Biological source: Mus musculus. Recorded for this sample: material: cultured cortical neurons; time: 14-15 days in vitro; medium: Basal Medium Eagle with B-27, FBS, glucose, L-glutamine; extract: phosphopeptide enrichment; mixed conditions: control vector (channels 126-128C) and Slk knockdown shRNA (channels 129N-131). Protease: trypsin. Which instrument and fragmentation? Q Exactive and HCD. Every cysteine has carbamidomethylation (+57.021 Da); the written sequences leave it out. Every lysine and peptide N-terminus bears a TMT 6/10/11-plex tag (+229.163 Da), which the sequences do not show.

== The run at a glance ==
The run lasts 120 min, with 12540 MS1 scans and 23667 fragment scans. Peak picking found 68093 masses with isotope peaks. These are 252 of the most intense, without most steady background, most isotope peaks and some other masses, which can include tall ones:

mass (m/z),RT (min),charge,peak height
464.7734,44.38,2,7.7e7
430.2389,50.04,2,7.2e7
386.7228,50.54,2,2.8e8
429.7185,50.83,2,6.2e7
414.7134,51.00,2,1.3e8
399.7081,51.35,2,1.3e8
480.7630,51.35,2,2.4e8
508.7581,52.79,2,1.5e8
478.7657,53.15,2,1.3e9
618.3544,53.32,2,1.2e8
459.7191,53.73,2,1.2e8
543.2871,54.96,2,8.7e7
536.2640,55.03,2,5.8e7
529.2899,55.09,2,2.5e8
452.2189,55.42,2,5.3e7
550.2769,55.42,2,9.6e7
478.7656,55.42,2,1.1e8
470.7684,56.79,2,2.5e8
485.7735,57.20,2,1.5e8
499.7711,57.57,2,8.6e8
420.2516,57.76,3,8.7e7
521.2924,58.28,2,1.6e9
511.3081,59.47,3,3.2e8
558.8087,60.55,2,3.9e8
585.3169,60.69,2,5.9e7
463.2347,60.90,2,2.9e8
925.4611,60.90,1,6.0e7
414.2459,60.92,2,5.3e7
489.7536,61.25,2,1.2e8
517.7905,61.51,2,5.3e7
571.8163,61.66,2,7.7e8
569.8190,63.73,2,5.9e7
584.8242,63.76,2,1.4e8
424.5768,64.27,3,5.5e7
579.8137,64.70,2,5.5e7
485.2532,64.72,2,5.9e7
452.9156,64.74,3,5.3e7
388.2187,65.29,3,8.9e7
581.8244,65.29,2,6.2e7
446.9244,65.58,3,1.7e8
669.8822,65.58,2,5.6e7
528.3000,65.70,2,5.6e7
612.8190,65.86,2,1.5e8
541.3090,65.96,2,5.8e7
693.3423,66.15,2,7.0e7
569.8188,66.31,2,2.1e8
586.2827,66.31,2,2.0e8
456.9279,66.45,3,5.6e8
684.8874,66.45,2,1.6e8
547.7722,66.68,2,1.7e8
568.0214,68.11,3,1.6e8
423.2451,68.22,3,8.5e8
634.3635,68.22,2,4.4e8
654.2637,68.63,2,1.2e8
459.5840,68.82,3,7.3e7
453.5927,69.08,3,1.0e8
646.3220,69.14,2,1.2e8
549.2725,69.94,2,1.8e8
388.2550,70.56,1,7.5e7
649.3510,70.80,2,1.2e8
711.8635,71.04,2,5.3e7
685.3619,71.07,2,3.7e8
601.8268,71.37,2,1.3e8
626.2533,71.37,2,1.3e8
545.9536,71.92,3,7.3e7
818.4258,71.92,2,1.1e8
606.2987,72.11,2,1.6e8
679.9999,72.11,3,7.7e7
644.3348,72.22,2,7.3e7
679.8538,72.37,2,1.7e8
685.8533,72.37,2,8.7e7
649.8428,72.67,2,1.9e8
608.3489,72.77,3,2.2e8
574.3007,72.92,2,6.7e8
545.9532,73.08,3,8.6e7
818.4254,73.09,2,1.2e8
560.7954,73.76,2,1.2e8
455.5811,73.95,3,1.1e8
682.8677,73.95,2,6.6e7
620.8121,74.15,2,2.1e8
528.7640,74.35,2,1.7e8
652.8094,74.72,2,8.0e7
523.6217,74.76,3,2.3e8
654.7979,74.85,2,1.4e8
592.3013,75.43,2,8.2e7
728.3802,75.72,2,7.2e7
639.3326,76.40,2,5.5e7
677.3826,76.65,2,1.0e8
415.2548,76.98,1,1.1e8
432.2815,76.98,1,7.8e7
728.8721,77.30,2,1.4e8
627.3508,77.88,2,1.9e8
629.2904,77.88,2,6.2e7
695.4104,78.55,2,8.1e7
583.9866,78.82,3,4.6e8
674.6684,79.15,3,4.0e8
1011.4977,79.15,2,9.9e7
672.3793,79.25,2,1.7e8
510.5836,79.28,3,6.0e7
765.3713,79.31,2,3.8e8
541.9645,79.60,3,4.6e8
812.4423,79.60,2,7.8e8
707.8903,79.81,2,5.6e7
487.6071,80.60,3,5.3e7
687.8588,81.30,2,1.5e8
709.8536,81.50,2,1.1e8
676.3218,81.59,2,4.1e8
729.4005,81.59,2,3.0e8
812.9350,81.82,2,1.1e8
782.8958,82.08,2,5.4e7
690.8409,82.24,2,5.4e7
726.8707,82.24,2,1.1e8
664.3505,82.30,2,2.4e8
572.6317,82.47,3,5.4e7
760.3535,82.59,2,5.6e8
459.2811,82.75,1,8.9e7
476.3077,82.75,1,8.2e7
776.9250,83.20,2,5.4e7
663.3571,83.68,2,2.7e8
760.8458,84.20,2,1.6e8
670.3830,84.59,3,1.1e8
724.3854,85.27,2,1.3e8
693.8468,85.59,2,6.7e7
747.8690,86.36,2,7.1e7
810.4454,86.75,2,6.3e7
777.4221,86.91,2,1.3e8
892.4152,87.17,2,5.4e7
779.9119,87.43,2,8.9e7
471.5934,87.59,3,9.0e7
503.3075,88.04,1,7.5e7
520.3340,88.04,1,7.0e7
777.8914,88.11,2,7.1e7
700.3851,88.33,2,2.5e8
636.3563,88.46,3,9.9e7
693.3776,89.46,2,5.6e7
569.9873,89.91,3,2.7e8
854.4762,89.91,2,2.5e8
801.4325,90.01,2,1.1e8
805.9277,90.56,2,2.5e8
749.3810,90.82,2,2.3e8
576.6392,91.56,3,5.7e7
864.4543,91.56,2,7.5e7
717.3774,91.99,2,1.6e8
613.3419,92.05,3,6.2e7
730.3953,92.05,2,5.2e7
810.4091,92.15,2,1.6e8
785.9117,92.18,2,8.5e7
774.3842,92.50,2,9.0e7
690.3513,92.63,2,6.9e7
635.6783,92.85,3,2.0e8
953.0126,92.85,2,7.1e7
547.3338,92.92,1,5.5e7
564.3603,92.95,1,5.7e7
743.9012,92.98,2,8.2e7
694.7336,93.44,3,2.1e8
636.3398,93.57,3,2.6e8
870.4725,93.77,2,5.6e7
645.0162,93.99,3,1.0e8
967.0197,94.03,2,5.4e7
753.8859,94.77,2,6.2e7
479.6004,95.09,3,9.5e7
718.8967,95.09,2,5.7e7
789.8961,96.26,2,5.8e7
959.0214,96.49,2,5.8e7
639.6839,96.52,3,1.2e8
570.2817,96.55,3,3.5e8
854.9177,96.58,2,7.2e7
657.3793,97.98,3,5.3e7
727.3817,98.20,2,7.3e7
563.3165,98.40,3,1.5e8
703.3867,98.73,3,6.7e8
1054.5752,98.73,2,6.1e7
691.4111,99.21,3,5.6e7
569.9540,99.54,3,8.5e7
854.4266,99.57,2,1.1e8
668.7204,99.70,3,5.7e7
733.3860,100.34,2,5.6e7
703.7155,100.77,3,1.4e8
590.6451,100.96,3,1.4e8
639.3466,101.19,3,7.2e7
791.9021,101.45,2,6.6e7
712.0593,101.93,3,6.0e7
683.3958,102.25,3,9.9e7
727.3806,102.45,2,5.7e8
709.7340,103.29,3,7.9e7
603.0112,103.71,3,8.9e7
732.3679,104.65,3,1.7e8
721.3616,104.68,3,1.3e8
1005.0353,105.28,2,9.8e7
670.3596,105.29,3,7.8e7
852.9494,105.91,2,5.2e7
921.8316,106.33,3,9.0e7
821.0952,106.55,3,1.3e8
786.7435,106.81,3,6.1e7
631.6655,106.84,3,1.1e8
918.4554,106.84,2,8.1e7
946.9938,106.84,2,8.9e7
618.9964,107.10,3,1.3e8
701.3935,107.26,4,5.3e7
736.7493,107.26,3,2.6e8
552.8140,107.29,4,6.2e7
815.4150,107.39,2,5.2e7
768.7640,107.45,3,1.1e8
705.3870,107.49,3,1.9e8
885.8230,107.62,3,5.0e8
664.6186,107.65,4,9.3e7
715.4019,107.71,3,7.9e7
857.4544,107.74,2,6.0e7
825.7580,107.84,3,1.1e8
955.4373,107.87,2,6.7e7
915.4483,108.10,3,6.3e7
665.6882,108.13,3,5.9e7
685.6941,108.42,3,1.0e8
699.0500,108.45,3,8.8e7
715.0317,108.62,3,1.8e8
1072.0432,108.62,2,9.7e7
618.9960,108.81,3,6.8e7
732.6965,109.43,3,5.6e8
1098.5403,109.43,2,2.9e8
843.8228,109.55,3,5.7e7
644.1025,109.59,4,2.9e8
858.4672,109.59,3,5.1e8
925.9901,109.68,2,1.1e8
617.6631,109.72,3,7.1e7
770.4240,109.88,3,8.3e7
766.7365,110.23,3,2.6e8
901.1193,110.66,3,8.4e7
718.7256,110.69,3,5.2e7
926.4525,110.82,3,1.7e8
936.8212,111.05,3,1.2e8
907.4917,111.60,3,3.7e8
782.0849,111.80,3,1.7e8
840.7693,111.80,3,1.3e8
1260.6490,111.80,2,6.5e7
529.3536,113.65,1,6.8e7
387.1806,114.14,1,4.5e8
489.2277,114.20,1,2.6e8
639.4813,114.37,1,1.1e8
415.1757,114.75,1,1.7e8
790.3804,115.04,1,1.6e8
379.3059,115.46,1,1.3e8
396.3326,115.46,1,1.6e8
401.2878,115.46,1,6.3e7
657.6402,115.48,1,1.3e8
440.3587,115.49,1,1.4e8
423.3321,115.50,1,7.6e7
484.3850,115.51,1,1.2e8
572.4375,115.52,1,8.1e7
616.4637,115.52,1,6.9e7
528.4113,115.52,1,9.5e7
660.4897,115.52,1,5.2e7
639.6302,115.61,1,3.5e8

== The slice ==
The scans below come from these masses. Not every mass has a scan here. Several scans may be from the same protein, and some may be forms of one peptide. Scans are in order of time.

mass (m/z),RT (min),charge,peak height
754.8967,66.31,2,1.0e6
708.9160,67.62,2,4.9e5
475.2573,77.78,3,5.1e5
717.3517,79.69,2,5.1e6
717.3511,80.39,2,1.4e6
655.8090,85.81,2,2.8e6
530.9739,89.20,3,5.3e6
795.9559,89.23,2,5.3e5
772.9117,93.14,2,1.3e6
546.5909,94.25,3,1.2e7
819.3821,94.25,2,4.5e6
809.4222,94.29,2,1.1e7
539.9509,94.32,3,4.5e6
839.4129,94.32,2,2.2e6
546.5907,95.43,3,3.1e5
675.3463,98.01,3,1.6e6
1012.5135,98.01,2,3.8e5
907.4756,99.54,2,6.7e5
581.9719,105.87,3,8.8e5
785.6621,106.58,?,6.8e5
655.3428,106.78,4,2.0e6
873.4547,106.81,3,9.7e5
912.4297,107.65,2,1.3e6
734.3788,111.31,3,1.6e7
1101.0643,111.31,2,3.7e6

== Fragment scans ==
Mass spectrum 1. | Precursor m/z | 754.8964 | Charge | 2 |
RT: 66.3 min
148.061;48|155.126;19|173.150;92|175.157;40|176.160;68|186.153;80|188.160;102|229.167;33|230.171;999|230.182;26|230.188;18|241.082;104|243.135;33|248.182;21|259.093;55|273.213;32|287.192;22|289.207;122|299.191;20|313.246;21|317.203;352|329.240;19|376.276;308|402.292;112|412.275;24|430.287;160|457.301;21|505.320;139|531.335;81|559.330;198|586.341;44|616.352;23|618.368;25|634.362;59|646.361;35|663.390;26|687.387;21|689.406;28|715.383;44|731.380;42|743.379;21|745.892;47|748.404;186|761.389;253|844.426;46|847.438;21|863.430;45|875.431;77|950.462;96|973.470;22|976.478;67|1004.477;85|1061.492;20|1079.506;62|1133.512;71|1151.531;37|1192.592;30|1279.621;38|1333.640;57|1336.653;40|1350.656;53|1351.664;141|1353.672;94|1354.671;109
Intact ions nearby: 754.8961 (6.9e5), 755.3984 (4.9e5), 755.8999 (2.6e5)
Fragment assignments: whole tag 230.171 | b1 317.203 | y1 376.276 | b5 761.389 | b3 559.330 | y4 748.404 | b2 430.287 | y2 505.320 | a1 289.207 | a2 402.292 | EE-H2O internal 241.082 | y6 950.462 | b7 1004.477 | a3 531.335 | b6 875.431 | b8 1133.512 | a7 976.478 | y7 1079.506 | y3 634.362 | EE internal 259.093 | prec-H2O++ 745.892 | y5 863.430 | y4-NH3 731.380 | b4 646.361 | LE internal 243.135 | y8 1192.592 | a4 618.368 | b2-H2O 412.275 | y3-H2O 616.352 | a6 847.438 | b5-H2O 743.379 | y7-H2O 1061.492
Leading candidate: SLESDNEEK, high, 99%
Protein: Neural cell adhesion molecule L1 (L1cam, P11627)

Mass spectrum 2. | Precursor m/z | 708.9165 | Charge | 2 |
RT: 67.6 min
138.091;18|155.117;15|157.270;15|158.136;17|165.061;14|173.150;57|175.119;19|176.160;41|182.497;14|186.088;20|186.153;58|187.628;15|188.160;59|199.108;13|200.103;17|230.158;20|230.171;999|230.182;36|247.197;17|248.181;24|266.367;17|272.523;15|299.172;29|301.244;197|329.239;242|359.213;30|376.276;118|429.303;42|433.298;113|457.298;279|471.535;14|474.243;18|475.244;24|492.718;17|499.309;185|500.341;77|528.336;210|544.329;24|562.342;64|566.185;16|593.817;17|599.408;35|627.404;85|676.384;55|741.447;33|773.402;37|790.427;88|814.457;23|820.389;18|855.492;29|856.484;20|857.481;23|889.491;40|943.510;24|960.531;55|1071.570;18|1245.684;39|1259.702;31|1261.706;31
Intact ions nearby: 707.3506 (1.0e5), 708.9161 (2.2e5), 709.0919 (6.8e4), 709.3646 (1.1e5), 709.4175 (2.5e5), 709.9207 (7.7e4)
Fragment assignments: whole tag 230.171 | b2 457.298 | b1 329.239 | b3 528.336 | a1 301.244 | y1 376.276 | y2 433.298 | y5 790.427 | b4 627.404 | a3 500.341 | y3 562.342 | y4 676.384 | y7 960.531 | a2 429.303 | y6 889.491 | y5-NH3 773.402 | a4 599.408 | b5 741.447 | b6 855.492 | QAV internal 299.172 | y3-H2O 544.329 | y7-NH3 943.510 | y8-NH3 1071.570 | QA internal 200.103
Leading candidate: VQAVNNQ(+0.98)GK, high, 99%
Protein: Neural cell adhesion molecule L1 (L1cam, P11627)

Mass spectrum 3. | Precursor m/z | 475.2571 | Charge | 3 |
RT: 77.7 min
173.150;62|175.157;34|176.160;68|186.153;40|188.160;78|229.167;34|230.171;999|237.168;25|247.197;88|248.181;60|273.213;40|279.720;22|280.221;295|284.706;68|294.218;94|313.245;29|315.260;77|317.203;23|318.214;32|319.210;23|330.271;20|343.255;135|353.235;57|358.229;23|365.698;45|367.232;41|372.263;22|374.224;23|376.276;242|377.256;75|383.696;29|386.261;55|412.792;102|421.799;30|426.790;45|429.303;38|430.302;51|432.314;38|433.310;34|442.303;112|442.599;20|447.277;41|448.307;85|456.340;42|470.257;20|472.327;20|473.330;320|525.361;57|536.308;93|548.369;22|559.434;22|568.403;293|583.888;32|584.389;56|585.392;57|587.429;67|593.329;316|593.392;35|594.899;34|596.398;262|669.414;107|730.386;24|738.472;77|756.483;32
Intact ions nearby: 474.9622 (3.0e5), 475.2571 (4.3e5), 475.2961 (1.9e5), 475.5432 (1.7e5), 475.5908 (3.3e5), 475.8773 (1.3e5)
Fragment assignments: whole tag 230.171 | y3 593.329 | b4-H3PO4 596.398 | y1 376.276 | b1 343.255 | y2 536.308 | a1 315.260 | b3-H3PO4 525.361 | y4++ 365.698 | b2 456.340 | b5-H3PO4++ 367.232 | y4 730.386 | prec-H3PO4+++ 442.599
Leading candidate: IIS(+79.97)AHGCK, high, 99%
Protein: Sodium/potassium-transporting ATPase subunit alpha-3 (Atp1a3, Q6PIC6)

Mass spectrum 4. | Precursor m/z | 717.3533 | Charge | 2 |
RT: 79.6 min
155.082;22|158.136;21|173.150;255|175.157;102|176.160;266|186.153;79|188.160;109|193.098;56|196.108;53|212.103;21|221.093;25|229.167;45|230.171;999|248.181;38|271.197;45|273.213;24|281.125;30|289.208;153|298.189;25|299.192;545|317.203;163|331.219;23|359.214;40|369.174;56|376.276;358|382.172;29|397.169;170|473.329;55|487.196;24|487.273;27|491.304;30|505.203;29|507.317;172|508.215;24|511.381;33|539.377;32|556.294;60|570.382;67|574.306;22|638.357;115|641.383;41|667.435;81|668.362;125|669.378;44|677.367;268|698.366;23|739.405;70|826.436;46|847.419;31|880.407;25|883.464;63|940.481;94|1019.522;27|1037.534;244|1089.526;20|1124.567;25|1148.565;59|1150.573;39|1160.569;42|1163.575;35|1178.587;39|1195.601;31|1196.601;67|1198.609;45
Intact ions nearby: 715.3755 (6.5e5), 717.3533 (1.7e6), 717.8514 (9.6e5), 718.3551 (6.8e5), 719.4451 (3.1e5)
Fragment assignments: whole tag 230.171 | y1 376.276 | y8 1037.534 | y2 507.317 | b1 397.169 | prec-H3PO4++ 668.362 | y3 638.357 | y7 940.481 | y4 739.405 | y6 883.464 | a1 369.174 | y5 826.436 | y8-H2O 1019.522 | b6-H3PO4 698.366 | PGG internal 212.103
Leading candidate: S(+79.97)PGGSTMMK, high, 99%
Protein: Paralemmin-1 (Palm, Q9Z0P4)

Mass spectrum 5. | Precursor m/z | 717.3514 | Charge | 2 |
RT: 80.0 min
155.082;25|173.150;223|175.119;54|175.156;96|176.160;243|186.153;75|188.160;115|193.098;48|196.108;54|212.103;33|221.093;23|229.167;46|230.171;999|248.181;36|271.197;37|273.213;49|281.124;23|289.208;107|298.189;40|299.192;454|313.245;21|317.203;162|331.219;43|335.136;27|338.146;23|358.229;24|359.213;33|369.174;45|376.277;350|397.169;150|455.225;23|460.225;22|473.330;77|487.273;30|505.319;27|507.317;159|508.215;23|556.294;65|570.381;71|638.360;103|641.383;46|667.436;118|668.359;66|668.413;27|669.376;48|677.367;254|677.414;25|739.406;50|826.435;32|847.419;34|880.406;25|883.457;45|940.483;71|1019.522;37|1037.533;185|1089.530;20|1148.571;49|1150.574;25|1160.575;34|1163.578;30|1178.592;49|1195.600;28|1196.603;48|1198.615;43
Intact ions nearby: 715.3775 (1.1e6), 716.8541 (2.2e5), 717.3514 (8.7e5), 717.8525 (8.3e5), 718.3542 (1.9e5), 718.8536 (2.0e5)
Same precursor as scan 4 and at about the same time. Shared peaks include that scan's y1, y2, y3, y4, y5, y6, y7 and y8.
Fragment assignments: whole tag 230.171 | y1 376.277 | y8 1037.533 | y2 507.317 | b1 397.169 | y3 638.360 | y7 940.483 | prec-H3PO4++ 668.359 | y4 739.406 | a1 369.174 | y6 883.457 | y8-H2O 1019.522 | PGG internal 212.103 | y5 826.435
Leading candidate: S(+79.97)PGGSTMMK, high, 99%
Protein: Paralemmin-1 (Palm, Q9Z0P4)

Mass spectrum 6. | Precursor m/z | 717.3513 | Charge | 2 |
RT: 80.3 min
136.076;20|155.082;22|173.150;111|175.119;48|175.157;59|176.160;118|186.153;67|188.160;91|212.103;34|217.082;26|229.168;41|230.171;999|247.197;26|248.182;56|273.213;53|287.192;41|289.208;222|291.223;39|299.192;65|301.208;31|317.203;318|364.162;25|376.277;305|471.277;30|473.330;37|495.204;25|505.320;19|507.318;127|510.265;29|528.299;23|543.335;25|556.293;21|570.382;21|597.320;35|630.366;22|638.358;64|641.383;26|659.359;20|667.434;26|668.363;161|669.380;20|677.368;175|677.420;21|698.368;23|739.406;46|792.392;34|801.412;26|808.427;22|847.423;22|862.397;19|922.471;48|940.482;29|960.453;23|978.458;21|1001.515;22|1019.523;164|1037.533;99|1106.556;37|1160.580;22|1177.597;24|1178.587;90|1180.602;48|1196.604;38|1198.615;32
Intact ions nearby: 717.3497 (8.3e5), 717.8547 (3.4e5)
Same precursor as scan 5 and at about the same time. A modification may sit on another residue here, which would move the fragments between the two sites. The peaks in common include that scan's y1, y2, y3 and y4.
Fragment assignments: whole tag 230.171 | b1 317.203 | y1 376.277 | a1 289.208 | y8-H3PO4 1019.523 | prec-H3PO4++ 668.363 | y2 507.318 | y3 638.358 | y7-H3PO4 922.471 | y4 739.406 | b5-H3PO4 597.320 | PGG internal 212.103 | b3 471.277 | y8-H3PO4++ 510.265 | b4 528.299 | b6-H3PO4 698.368 | b8-H3PO4 960.453 | y5-H3PO4 808.427
Leading candidate: SPGGS(+79.97)TMMK, high, 98%
Protein: Paralemmin-1 (Palm, Q9Z0P4)

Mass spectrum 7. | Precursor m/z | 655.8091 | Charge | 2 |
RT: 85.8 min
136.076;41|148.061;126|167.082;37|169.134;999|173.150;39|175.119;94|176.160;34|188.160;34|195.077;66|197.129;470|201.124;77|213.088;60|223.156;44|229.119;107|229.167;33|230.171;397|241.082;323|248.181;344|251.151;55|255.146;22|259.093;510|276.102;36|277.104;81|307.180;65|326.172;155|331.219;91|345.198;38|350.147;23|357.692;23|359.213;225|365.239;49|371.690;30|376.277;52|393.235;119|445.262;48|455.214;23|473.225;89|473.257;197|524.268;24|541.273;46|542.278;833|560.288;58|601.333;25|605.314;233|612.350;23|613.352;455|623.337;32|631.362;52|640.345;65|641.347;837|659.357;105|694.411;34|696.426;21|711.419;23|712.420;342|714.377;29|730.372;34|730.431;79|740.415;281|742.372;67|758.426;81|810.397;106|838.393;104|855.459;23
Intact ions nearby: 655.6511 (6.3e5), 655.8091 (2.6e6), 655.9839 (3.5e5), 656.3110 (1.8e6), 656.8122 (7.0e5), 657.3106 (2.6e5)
Fragment assignments: b4-H3PO4 641.347 | b3-H3PO4 542.278 | y2-H2O 259.093 | whole tag 230.171 | b5-H3PO4 740.415 | b1 359.213 | b2 473.257 | PVE internal 326.172 | y1 148.061 | a5 810.397 | b5 838.393 | a1 331.219 | y4 473.225 | y2 277.104 | a2 445.262 | y4-H2O 455.214
Leading candidate: ENS(+79.97)VVPVEE, high, 99%
Protein: Sodium channel regulatory subunit beta-3 (Scn3b, Q8BHK2)

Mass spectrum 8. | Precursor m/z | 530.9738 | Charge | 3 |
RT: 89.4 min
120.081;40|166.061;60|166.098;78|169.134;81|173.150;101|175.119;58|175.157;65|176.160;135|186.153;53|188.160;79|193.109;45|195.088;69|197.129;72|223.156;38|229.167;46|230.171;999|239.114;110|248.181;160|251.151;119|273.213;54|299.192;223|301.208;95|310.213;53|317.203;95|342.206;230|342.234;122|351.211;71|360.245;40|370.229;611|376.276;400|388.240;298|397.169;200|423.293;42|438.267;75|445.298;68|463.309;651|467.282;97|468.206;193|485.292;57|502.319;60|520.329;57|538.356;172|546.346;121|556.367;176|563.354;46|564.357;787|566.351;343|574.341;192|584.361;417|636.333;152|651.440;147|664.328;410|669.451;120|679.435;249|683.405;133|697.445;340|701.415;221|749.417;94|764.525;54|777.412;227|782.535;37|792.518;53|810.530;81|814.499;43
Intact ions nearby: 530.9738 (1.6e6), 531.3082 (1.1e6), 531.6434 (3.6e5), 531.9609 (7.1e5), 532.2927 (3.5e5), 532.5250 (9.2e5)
Fragment assignments: whole tag 230.171 | y3-H2O 370.229 | y5-CH4SO 584.361 | y3 388.240 | y6 777.412 | b5 701.415 | b5-H2O 683.405 | y1 175.119 | b6 814.499
Leading candidate: VGMLALEM(+15.99)LGRR, fairly high, 90%
Protein: Zinc finger SWIM domain-containing protein 8 (Zswim8, Q3UHH1)

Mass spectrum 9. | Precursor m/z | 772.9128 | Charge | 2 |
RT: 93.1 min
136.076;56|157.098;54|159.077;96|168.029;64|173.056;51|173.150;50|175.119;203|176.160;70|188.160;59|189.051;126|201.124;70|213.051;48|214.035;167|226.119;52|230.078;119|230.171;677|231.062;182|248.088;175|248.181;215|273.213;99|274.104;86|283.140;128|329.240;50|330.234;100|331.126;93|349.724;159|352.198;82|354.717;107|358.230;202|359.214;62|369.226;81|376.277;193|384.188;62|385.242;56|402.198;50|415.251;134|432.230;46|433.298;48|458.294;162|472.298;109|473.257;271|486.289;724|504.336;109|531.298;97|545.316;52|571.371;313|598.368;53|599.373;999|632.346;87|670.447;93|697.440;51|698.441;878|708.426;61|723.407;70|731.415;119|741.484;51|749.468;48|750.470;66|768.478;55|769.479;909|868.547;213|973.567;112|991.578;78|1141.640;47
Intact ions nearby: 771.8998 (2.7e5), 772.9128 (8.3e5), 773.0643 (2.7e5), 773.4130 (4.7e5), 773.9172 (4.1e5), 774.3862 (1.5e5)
Fragment assignments: b4 599.373 | b6 769.479 | b5 698.441 | b3 486.289 | whole tag 230.171 | b7 868.547 | b1 358.230 | y2-NH3 231.062 | y2 248.088 | a3 458.294 | b2 415.251 | y2-H2O 230.078 | a1 330.234 | TG internal 159.077 | TGDG internal 331.126 | a5 670.447 | TGD internal 274.104 | VT internal 201.124 | GV internal 157.098 | a6 741.484 | GD internal 173.056 | b10 1141.640
Leading candidate: QGAIVAVTGDGVND, high, 99%
Protein: Sodium/potassium-transporting ATPase subunit alpha-3 (Atp1a3, Q6PIC6) (or a close relative)

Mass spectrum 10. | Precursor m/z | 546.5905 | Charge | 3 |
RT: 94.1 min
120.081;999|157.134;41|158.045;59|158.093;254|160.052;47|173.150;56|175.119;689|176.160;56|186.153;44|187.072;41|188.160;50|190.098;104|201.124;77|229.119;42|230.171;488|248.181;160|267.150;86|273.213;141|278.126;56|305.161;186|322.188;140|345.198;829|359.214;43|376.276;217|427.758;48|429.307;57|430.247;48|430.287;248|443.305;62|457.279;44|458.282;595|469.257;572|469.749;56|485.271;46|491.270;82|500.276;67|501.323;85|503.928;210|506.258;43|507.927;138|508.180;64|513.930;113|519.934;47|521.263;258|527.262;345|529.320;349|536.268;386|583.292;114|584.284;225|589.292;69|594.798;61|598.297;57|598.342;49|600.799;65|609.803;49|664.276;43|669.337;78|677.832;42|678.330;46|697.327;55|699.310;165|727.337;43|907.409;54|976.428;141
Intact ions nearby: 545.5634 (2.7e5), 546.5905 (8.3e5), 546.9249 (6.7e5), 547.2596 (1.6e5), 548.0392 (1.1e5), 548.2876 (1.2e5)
Fragment assignments: immonium F 120.081 | b1 345.198 | y1 175.119 | b2 458.282 | y3 469.257 | whole tag 230.171 | b8-H3PO4++ 536.268 | b3 529.320 | y1-NH3 158.093 | a2 430.287 | y4 584.284 | y2-NH3 305.161 | y5 699.310 | y2 322.188 | prec-H3PO4+++ 513.930 | a3 501.323 | y10-H3PO4++ 598.297 | b4-H3PO4 598.342 | b9-H3PO4++ 609.803
Leading candidate: DLAS(+79.97)SRDDFFR, low, 55%; alternatively DLASS(+79.97)RDDFFR, low, 40%
These differ only in where the modification sits.
Protein: Protein FAM171A2 (Fam171a2, A2A699)

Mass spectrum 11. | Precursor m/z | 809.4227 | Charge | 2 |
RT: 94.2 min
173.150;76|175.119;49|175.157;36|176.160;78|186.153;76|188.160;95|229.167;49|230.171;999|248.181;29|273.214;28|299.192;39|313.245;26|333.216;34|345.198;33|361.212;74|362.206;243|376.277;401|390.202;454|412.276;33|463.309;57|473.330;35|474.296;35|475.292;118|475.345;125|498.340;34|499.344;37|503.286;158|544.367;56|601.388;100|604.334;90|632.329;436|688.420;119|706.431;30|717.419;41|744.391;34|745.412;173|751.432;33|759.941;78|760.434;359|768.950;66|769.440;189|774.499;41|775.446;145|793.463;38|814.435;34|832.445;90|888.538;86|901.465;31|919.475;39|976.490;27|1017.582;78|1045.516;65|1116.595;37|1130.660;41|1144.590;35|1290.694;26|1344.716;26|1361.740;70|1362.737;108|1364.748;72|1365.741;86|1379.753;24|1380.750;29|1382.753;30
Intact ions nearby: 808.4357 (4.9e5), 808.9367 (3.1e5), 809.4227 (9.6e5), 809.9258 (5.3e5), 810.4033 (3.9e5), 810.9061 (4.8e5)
Fragment assignments: whole tag 230.171 | b1 390.202 | b3 632.329 | y1 376.277 | prec-H3PO4++ 760.434 | a1 362.206 | b4 745.412 | b2 503.286 | y6-H3PO4 775.446 | y2 475.345 | y5-H3PO4 688.420 | a2 475.292 | y4-H3PO4 601.388 | a3 604.334 | b5 832.445 | y7-H3PO4 888.538 | y8-H3PO4 1017.582 | b8-H3PO4 1045.516 | y3-H3PO4 544.367 | a4 717.419 | y9-H3PO4 1130.660 | b6 919.475 | b9-H3PO4 1144.590 | b5-H2O 814.435 | b6-H2O 901.465 | b7 976.490
Leading candidate: CIELSSGS(+79.97)VK, high, 99%
Protein: Sodium/potassium-transporting ATPase subunit alpha-3 (Atp1a3, Q6PIC6)

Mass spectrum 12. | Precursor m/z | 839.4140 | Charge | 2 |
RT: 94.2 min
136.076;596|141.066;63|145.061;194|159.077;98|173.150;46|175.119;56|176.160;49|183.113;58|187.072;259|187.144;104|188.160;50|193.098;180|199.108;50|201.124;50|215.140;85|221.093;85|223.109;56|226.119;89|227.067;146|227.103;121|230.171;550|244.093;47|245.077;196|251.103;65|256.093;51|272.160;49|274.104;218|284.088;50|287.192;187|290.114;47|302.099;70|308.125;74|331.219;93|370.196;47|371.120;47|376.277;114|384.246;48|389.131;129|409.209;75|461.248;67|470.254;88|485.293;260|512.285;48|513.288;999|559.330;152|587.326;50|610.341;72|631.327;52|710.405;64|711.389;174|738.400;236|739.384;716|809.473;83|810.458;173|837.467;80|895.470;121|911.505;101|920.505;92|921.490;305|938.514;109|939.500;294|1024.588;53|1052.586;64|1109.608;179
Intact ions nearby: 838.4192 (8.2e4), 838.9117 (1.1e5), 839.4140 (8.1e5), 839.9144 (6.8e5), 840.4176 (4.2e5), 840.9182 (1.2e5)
Fragment assignments: b3 513.288 | immonium Y 136.076 | whole tag 230.171 | b7-NH3 921.490 | a3 485.293 | b5 738.400 | SGE internal 274.104 | y2-H2O 245.077 | b1 287.192 | y4-H2O 389.131 | b7 938.514 | b7-H2O 920.505 | a6 809.473 | b6 837.467 | GYS internal 308.125 | b4 610.341 | y3-H2O 302.099 | a5 710.405 | SGE-H2O internal 256.093 | TIG internal 272.160 | b2 384.246 | GYS-H2O internal 290.114
Leading candidate: GPEPQVTIGYSGED, high, 99%
Protein: Neural cell adhesion molecule L1 (L1cam, P11627)

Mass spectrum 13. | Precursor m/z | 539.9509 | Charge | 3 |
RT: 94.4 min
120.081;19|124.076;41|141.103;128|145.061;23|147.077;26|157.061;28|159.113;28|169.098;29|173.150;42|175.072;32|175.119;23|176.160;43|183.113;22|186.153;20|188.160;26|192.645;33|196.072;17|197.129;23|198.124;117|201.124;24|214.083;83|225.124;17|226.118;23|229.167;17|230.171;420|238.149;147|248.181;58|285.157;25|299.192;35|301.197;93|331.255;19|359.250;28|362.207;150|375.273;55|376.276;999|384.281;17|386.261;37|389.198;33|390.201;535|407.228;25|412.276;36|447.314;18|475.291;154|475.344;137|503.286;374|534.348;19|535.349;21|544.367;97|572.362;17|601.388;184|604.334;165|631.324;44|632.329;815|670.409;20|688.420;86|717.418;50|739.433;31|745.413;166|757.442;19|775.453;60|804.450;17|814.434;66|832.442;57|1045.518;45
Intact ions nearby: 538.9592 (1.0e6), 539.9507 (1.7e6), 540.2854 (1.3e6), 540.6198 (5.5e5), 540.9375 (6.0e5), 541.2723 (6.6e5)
The same neutral mass as scan 11, at another charge and at about the same time. Shared peaks include scan 11's b1, b2, b3, b4, b5, y1 and y2.
Fragment assignments: y1 376.276 | b3 632.329 | b1 390.201 | whole tag 230.171 | b2 503.286 | y4-H3PO4 601.388 | b4 745.413 | a3 604.334 | a2 475.291 | a1 362.207 | y2 475.344 | y3-H3PO4 544.367 | y4-H3PO4++ 301.197 | y5-H3PO4 688.420 | b5-H2O 814.434 | y6-H3PO4 775.453 | b5 832.442 | a4 717.418 | b8-H3PO4 1045.518 | SS internal 175.072 | SS-H2O internal 157.061 | y1-NH3 359.250 | SS-CO internal 147.077 | LS internal 201.124 | SG internal 145.061 | LS-H2O internal 183.113 | a5 804.450
Leading candidate: CIELSSGS(+79.97)VK, high, 98%
Protein: Sodium/potassium-transporting ATPase subunit alpha-3 (Atp1a3, Q6PIC6)

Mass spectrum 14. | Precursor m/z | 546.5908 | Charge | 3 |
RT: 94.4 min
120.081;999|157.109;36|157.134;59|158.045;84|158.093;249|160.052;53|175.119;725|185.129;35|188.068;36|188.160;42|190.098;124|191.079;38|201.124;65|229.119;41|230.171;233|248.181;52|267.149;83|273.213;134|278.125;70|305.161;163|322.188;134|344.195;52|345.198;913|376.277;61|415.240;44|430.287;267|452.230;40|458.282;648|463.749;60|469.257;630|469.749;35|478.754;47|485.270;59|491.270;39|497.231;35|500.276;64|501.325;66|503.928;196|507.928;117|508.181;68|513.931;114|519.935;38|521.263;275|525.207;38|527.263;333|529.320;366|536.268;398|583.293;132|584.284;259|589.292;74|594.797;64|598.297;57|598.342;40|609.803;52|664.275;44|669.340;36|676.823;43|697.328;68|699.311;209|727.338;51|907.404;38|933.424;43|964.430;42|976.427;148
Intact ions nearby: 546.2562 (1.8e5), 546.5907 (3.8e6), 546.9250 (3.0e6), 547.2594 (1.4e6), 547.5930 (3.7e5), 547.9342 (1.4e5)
Fragment assignments: immonium F 120.081 | b1 345.198 | y1 175.119 | b2 458.282 | y3 469.257 | b8-H3PO4++ 536.268 | b3 529.320 | a2 430.287 | y4 584.284 | y1-NH3 158.093 | whole tag 230.171 | y5 699.311 | y2-NH3 305.161 | y2 322.188 | prec-H3PO4+++ 513.931 | a3 501.325 | LA-CO internal 157.134 | y10-H3PO4++ 598.297 | b9-H3PO4++ 609.803 | b7-H3PO4++ 478.754 | y3-NH3 452.230 | b4-H2O 598.342 | y1-H2O 157.109 | LA internal 185.129
Leading candidate: DLASS(+79.97)RDDFFR, low, 55%; alternatively DLAS(+79.97)SRDDFFR, low, 45%
These differ only in where the modification sits.
Protein: Protein FAM171A2 (Fam171a2, A2A699)

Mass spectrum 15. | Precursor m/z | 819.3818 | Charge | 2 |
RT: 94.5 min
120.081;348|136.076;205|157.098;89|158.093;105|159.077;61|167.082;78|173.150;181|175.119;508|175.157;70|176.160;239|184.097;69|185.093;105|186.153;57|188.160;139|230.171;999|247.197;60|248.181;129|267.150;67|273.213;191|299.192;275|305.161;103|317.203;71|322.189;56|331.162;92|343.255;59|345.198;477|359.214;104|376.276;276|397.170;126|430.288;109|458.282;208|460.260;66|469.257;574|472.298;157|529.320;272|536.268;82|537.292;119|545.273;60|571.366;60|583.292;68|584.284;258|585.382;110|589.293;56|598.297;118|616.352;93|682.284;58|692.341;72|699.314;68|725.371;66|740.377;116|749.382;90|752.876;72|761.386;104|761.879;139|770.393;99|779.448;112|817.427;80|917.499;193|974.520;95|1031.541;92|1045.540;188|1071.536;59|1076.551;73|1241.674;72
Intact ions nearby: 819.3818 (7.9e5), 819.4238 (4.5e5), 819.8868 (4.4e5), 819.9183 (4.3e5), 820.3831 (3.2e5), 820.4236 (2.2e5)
Fragment assignments: whole tag 230.171 | y3 469.257 | y1 175.119 | b1 345.198 | immonium F 120.081 | b3 529.320 | y4 584.284 | b2 458.282 | y10-H3PO4++ 598.297 | a2 430.288 | y1-NH3 158.093 | y2-NH3 305.161 | prec-H3PO4++ 770.393 | b4 616.352 | b8-H3PO4++ 536.268 | a1 317.203 | y5 699.314 | b8-H3PO4 1071.536 | y5-NH3 682.284 | y2 322.189
Leading candidate: DLASS(+79.97)RDDFFR, fairly high, 90%; alternatively DLAS(+79.97)SRDDFFR, very low, 10%
These differ only in where the modification sits.
Protein: Protein FAM171A2 (Fam171a2, A2A699)

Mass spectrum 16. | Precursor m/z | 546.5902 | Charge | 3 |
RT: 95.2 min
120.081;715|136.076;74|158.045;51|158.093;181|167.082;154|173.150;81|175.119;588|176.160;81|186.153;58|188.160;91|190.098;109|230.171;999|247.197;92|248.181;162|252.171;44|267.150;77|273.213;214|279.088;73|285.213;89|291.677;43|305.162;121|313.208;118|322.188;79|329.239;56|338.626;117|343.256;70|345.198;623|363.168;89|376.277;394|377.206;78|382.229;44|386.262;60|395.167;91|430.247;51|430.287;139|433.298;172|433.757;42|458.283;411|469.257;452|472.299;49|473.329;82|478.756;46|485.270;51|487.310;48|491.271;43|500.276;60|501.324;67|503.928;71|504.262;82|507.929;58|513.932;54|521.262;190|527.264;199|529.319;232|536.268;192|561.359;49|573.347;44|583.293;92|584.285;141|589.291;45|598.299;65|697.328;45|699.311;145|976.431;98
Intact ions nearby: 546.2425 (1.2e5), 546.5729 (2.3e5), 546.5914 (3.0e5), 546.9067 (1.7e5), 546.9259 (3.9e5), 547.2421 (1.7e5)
The same neutral mass as scan 15, at another charge. Shared peaks include that scan's b1, b2, b3, y1, y2, y3, y4 and y5.
Fragment assignments: whole tag 230.171 | immonium F 120.081 | b1 345.198 | y1 175.119 | y3 469.257 | b2 458.283 | b3 529.319 | b8-H3PO4++ 536.268 | y1-NH3 158.093 | y5 699.311 | y4 584.285 | a2 430.287 | y2-NH3 305.162 | y2 322.188 | a3 501.324 | y10-H3PO4++ 598.299 | prec-H3PO4+++ 513.932 | b7-H3PO4++ 478.756
Leading candidate: DLASS(+79.97)RDDFFR, low, 50%; alternatively DLAS(+79.97)SRDDFFR, low, 50%
These differ only in where the modification sits.
Protein: Protein FAM171A2 (Fam171a2, A2A699)

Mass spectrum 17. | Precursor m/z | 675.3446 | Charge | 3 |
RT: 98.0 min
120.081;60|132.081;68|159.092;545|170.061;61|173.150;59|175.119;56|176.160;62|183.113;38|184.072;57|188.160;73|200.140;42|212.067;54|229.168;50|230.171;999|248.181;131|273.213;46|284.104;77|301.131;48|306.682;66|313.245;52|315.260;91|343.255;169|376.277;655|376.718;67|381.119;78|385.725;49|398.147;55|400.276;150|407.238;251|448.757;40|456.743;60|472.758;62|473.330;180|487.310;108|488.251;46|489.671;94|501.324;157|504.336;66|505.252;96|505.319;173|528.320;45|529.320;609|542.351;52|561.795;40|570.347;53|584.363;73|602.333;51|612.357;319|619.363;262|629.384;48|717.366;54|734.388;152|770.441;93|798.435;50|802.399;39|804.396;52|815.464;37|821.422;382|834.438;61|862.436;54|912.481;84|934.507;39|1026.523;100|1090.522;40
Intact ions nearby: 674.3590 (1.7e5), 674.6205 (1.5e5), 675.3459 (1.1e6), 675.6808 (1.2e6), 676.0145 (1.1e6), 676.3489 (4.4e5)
Fragment assignments: whole tag 230.171 | y1 376.277 | b3 529.320 | immonium W 159.092 | y5 821.422 | b4-CH4SO 612.357 | y3 619.363 | y2 505.319 | b1 343.255 | a3 501.324 | y4 734.388 | b2 400.276 | y2-H2O 487.310 | b7-CH4SO 1026.523 | a1 315.260 | b6-CH4SO 912.481 | a5 834.438 | y4-NH3 717.366 | b5 862.436 | y5-NH3 804.396 | y3-NH3 602.333 | b5-CH4SO 798.435 | WN internal 301.131 | b7 1090.522 | y6 934.507
Leading candidate: LGEM(+15.99)WNNLSDNEK, fairly high, 95%
Protein: High mobility group protein B3 (Hmgb3, O54879)

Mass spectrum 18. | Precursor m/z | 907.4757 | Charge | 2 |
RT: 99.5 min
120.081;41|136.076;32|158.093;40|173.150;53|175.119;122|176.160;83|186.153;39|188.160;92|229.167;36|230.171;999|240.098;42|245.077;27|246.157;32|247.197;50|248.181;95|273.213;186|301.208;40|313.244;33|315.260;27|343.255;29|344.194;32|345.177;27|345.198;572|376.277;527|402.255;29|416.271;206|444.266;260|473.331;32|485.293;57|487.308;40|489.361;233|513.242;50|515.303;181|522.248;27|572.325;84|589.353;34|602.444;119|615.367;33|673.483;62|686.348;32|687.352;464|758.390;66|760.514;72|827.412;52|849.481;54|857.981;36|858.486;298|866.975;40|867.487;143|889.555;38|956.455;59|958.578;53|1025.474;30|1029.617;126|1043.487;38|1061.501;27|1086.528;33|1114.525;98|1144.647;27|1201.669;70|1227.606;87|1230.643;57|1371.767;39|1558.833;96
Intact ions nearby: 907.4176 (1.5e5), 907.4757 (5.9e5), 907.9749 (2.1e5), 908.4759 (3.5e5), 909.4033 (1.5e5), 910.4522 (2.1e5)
Fragment assignments: whole tag 230.171 | b1 345.198 | y1 376.277 | b5 687.352 | prec-H3PO4++ 858.486 | b2 444.266 | y2 489.361 | a2 416.271 | b3 515.303 | y8-H3PO4 1029.617 | y3 602.444 | b10-H3PO4 1114.525 | b11-H3PO4 1227.606 | b4 572.325 | y5 760.514 | y10-H3PO4 1201.669 | b6 758.390 | y4 673.483 | b8-H3PO4 956.455 | y7-H3PO4 958.578 | b7-H3PO4 827.412 | a3 487.308 | y12-H3PO4 1371.767 | b9-H3PO4 1043.487 | y6 889.555 | y9-H3PO4 1144.647
Leading candidate: DVAGDAS(+79.97)ESALLK, high, 99%
Protein: Sodium/potassium-transporting ATPase subunit alpha-3 (Atp1a3, Q6PIC6)

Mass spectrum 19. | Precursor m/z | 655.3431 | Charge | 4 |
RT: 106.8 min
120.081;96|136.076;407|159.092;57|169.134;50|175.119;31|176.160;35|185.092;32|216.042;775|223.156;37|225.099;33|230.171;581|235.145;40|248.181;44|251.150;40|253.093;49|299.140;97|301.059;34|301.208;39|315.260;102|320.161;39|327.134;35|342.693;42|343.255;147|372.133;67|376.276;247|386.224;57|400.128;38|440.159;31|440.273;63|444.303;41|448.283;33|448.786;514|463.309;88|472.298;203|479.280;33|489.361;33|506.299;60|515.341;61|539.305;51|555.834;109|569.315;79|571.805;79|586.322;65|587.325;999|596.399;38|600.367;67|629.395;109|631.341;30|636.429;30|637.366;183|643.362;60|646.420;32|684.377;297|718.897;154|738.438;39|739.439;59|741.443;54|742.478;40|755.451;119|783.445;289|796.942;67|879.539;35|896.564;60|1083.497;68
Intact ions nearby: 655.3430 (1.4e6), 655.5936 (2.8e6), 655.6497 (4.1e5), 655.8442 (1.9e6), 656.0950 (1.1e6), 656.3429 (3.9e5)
Fragment assignments: b3 587.325 | immonium Y(ph) 216.042 | whole tag 230.171 | y5++ 448.786 | immonium Y 136.076 | b4 684.377 | b5 783.445 | y1 376.276 | b2 472.298 | y8++ 637.366 | y9++ 718.897 | b1 343.255 | a5 755.451 | y3-NH3 629.395 | y7++ 555.834 | a1 315.260 | YY-CO internal 299.140 | b3-H2O 569.315 | b7 1083.497 | y11++ 796.942 | y5-NH3++ 440.273 | y6++ 506.299 | y5 896.564 | DH internal 253.093 | a2 444.303 | y4-NH3 742.478 | HI internal 251.150 | GVY internal 320.161 | VY(+79.97)G internal 400.128 | HI-CO internal 223.156 | y5-NH3 879.539 | YY internal 327.134 | Y(+79.97)G internal 301.059 | DH-CO internal 225.099 | y3 646.420 | PVY(+79.97) internal 440.159
Leading candidate: IEDPVY(+79.97)GVYYVDHINRK, high, 99%
Protein: Membrane-associated guanylate kinase, WW and PDZ domain-containing protein 1 (Magi1, Q6RHR9)

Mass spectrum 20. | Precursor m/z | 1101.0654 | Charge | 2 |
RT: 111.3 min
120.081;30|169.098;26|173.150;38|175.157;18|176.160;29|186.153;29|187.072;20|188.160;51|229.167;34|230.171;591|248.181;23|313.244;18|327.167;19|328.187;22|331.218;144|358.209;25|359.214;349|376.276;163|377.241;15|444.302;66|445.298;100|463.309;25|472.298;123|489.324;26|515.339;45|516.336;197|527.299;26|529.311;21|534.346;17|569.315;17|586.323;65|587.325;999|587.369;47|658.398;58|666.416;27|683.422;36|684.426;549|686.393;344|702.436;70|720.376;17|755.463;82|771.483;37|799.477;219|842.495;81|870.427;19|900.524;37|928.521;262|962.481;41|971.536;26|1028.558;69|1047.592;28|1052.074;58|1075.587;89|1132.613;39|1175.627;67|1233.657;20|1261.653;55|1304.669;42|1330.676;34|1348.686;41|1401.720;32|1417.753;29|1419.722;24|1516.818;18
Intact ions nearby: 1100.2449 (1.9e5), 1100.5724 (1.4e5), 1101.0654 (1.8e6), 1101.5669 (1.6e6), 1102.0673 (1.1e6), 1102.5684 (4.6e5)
Fragment assignments: b3 587.325 | whole tag 230.171 | y5-H3PO4 684.426 | b1 359.214 | b4 686.393 | b6 928.521 | b5 799.477 | y3-H3PO4 516.336 | y1 376.276 | a1 331.218 | b2 472.298 | y2-H3PO4 445.298 | b7 1075.587 | y6-H3PO4 755.463 | y7-H3PO4 842.495 | y9-H3PO4 1028.558 | y10-H3PO4 1175.627 | a2 444.302 | prec-H3PO4++ 1052.074 | a4 658.398 | b9 1261.653 | y4-H3PO4 587.369 | y11-H3PO4 1304.669 | b10 1348.686 | b8 1132.613 | a5 771.483 | a6 900.524 | b10-H2O 1330.676 | b11-H2O 1401.720 | immonium F 120.081 | y12-H3PO4 1417.753 | a7 1047.592 | y8-H3PO4 971.536 | AP internal 169.098 | b11 1419.722 | IDV internal 328.187 | a9 1233.657 | GE internal 187.072 | SAPA internal 327.167 | y13-H3PO4 1516.818 | b3-H2O 569.315
Leading candidate: EIDVLEFGESAPAAS(+79.97)K, high, 99%
Protein: Paralemmin-1 (Palm, Q9Z0P4)

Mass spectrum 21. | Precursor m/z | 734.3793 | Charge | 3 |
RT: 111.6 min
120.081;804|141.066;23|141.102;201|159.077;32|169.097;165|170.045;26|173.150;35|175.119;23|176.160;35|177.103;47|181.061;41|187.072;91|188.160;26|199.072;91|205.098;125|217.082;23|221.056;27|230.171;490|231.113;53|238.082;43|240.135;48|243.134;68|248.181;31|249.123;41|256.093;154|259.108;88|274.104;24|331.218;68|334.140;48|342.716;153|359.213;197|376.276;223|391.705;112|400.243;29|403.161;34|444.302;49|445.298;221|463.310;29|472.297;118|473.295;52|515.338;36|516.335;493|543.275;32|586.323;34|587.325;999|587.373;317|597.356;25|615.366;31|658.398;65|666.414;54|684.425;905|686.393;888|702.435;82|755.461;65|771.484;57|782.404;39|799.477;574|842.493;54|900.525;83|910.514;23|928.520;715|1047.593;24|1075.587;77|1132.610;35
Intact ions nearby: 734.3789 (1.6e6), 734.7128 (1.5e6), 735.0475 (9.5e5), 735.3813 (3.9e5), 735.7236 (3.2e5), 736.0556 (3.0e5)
The same neutral mass as scan 20, at another charge and at about the same time. The peaks in common include scan 20's b2, b3, b4, b5, b6, b7, b8 and y1.
Fragment assignments: b3 587.325 | y5-H3PO4 684.425 | b4 686.393 | immonium F 120.081 | b6 928.520 | b5 799.477 | y3-H3PO4 516.335 | whole tag 230.171 | y4-H3PO4 587.373 | y1 376.276 | y2-H3PO4 445.298 | AP-CO internal 141.102 | b1 359.213 | AP internal 169.097 | GES-H2O internal 256.093 | y5-H3PO4++ 342.716 | FG internal 205.098 | b2 472.297 | y5++ 391.705 | GE internal 187.072 | ES-H2O internal 199.072 | a6 900.525 | b7 1075.587 | a1 331.218 | LE internal 243.134 | y6-H3PO4 755.461 | a4 658.398 | a5 771.484 | y7-H3PO4 842.493 | a2 444.302 | EFG internal 334.140 | APA internal 240.135 | FG-CO internal 177.103 | y5 782.404 | b8 1132.610 | y2 543.275 | SA internal 159.077 | a7 1047.593 | GES internal 274.104 | SA-H2O internal 141.066 | ES internal 217.082 | b6-H2O 910.514
Leading candidate: EIDVLEFGESAPAAS(+79.97)K, high, 99%
Protein: Paralemmin-1 (Palm, Q9Z0P4)

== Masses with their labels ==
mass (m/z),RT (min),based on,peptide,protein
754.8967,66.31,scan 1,SLESDNEEK,L1cam
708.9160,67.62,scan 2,VQAVNNQ(+0.98)GK,L1cam
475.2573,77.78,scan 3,IIS(+79.97)AHGCK,Atp1a3
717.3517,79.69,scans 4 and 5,S(+79.97)PGGSTMMK,Palm
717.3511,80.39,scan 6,SPGGS(+79.97)TMMK,Palm
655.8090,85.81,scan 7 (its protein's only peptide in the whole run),ENS(+79.97)VVPVEE,Scn3b (rests on one peptide)
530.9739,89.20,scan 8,VGMLALEM(+15.99)LGRR,Zswim8
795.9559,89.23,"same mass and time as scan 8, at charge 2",VGMLALEM(+15.99)LGRR,Zswim8
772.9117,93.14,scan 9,QGAIVAVTGDGVND,Atp1a3 (or a close relative)
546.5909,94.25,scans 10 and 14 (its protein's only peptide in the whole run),DLAS(+79.97)SRDDFFR (site uncertain),Fam171a2 (rests on one peptide)
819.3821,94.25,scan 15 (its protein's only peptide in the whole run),DLASS(+79.97)RDDFFR (site uncertain),Fam171a2 (rests on one peptide)
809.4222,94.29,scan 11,CIELSSGS(+79.97)VK,Atp1a3
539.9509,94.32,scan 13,CIELSSGS(+79.97)VK,Atp1a3
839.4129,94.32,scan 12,GPEPQVTIGYSGED,L1cam
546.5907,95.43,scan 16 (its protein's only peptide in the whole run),DLASS(+79.97)RDDFFR (site uncertain),Fam171a2 (rests on one peptide)
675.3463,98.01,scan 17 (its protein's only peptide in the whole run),LGEM(+15.99)WNNLSDNEK,Hmgb3 (rests on one peptide)
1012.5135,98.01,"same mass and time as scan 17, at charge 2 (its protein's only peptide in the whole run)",LGEM(+15.99)WNNLSDNEK,Hmgb3 (rests on one peptide)
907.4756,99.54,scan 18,DVAGDAS(+79.97)ESALLK,Atp1a3
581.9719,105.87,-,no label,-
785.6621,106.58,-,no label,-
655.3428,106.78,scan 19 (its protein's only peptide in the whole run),IEDPVY(+79.97)GVYYVDHINRK,Magi1 (rests on one peptide)
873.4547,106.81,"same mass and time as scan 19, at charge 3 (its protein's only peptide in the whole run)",IEDPVY(+79.97)GVYYVDHINRK,Magi1 (rests on one peptide)
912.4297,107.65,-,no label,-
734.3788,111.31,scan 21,EIDVLEFGESAPAAS(+79.97)K,Palm
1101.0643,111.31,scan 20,EIDVLEFGESAPAAS(+79.97)K,Palm

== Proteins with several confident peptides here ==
- Scans 1, 2 and 12: 3 peptides of Neural cell adhesion molecule L1 (L1cam, P11627). These scans cover residues 787-809 and 1181-1189 of its 1260 residues.
- Scans 3, 9, 11, 13 and 18: 4 peptides of Sodium/potassium-transporting ATPase subunit alpha-3 (Atp1a3, Q6PIC6). These scans cover residues 195-202, 436-458 and 698-711 of its 1013 residues. 1 of the peptides could also come from a close relative.
- Scans 4, 5, 6, 20 and 21: 2 peptides of Paralemmin-1 (Palm, Q9Z0P4). These scans cover residues 94-109 and 157-165 of its 383 residues.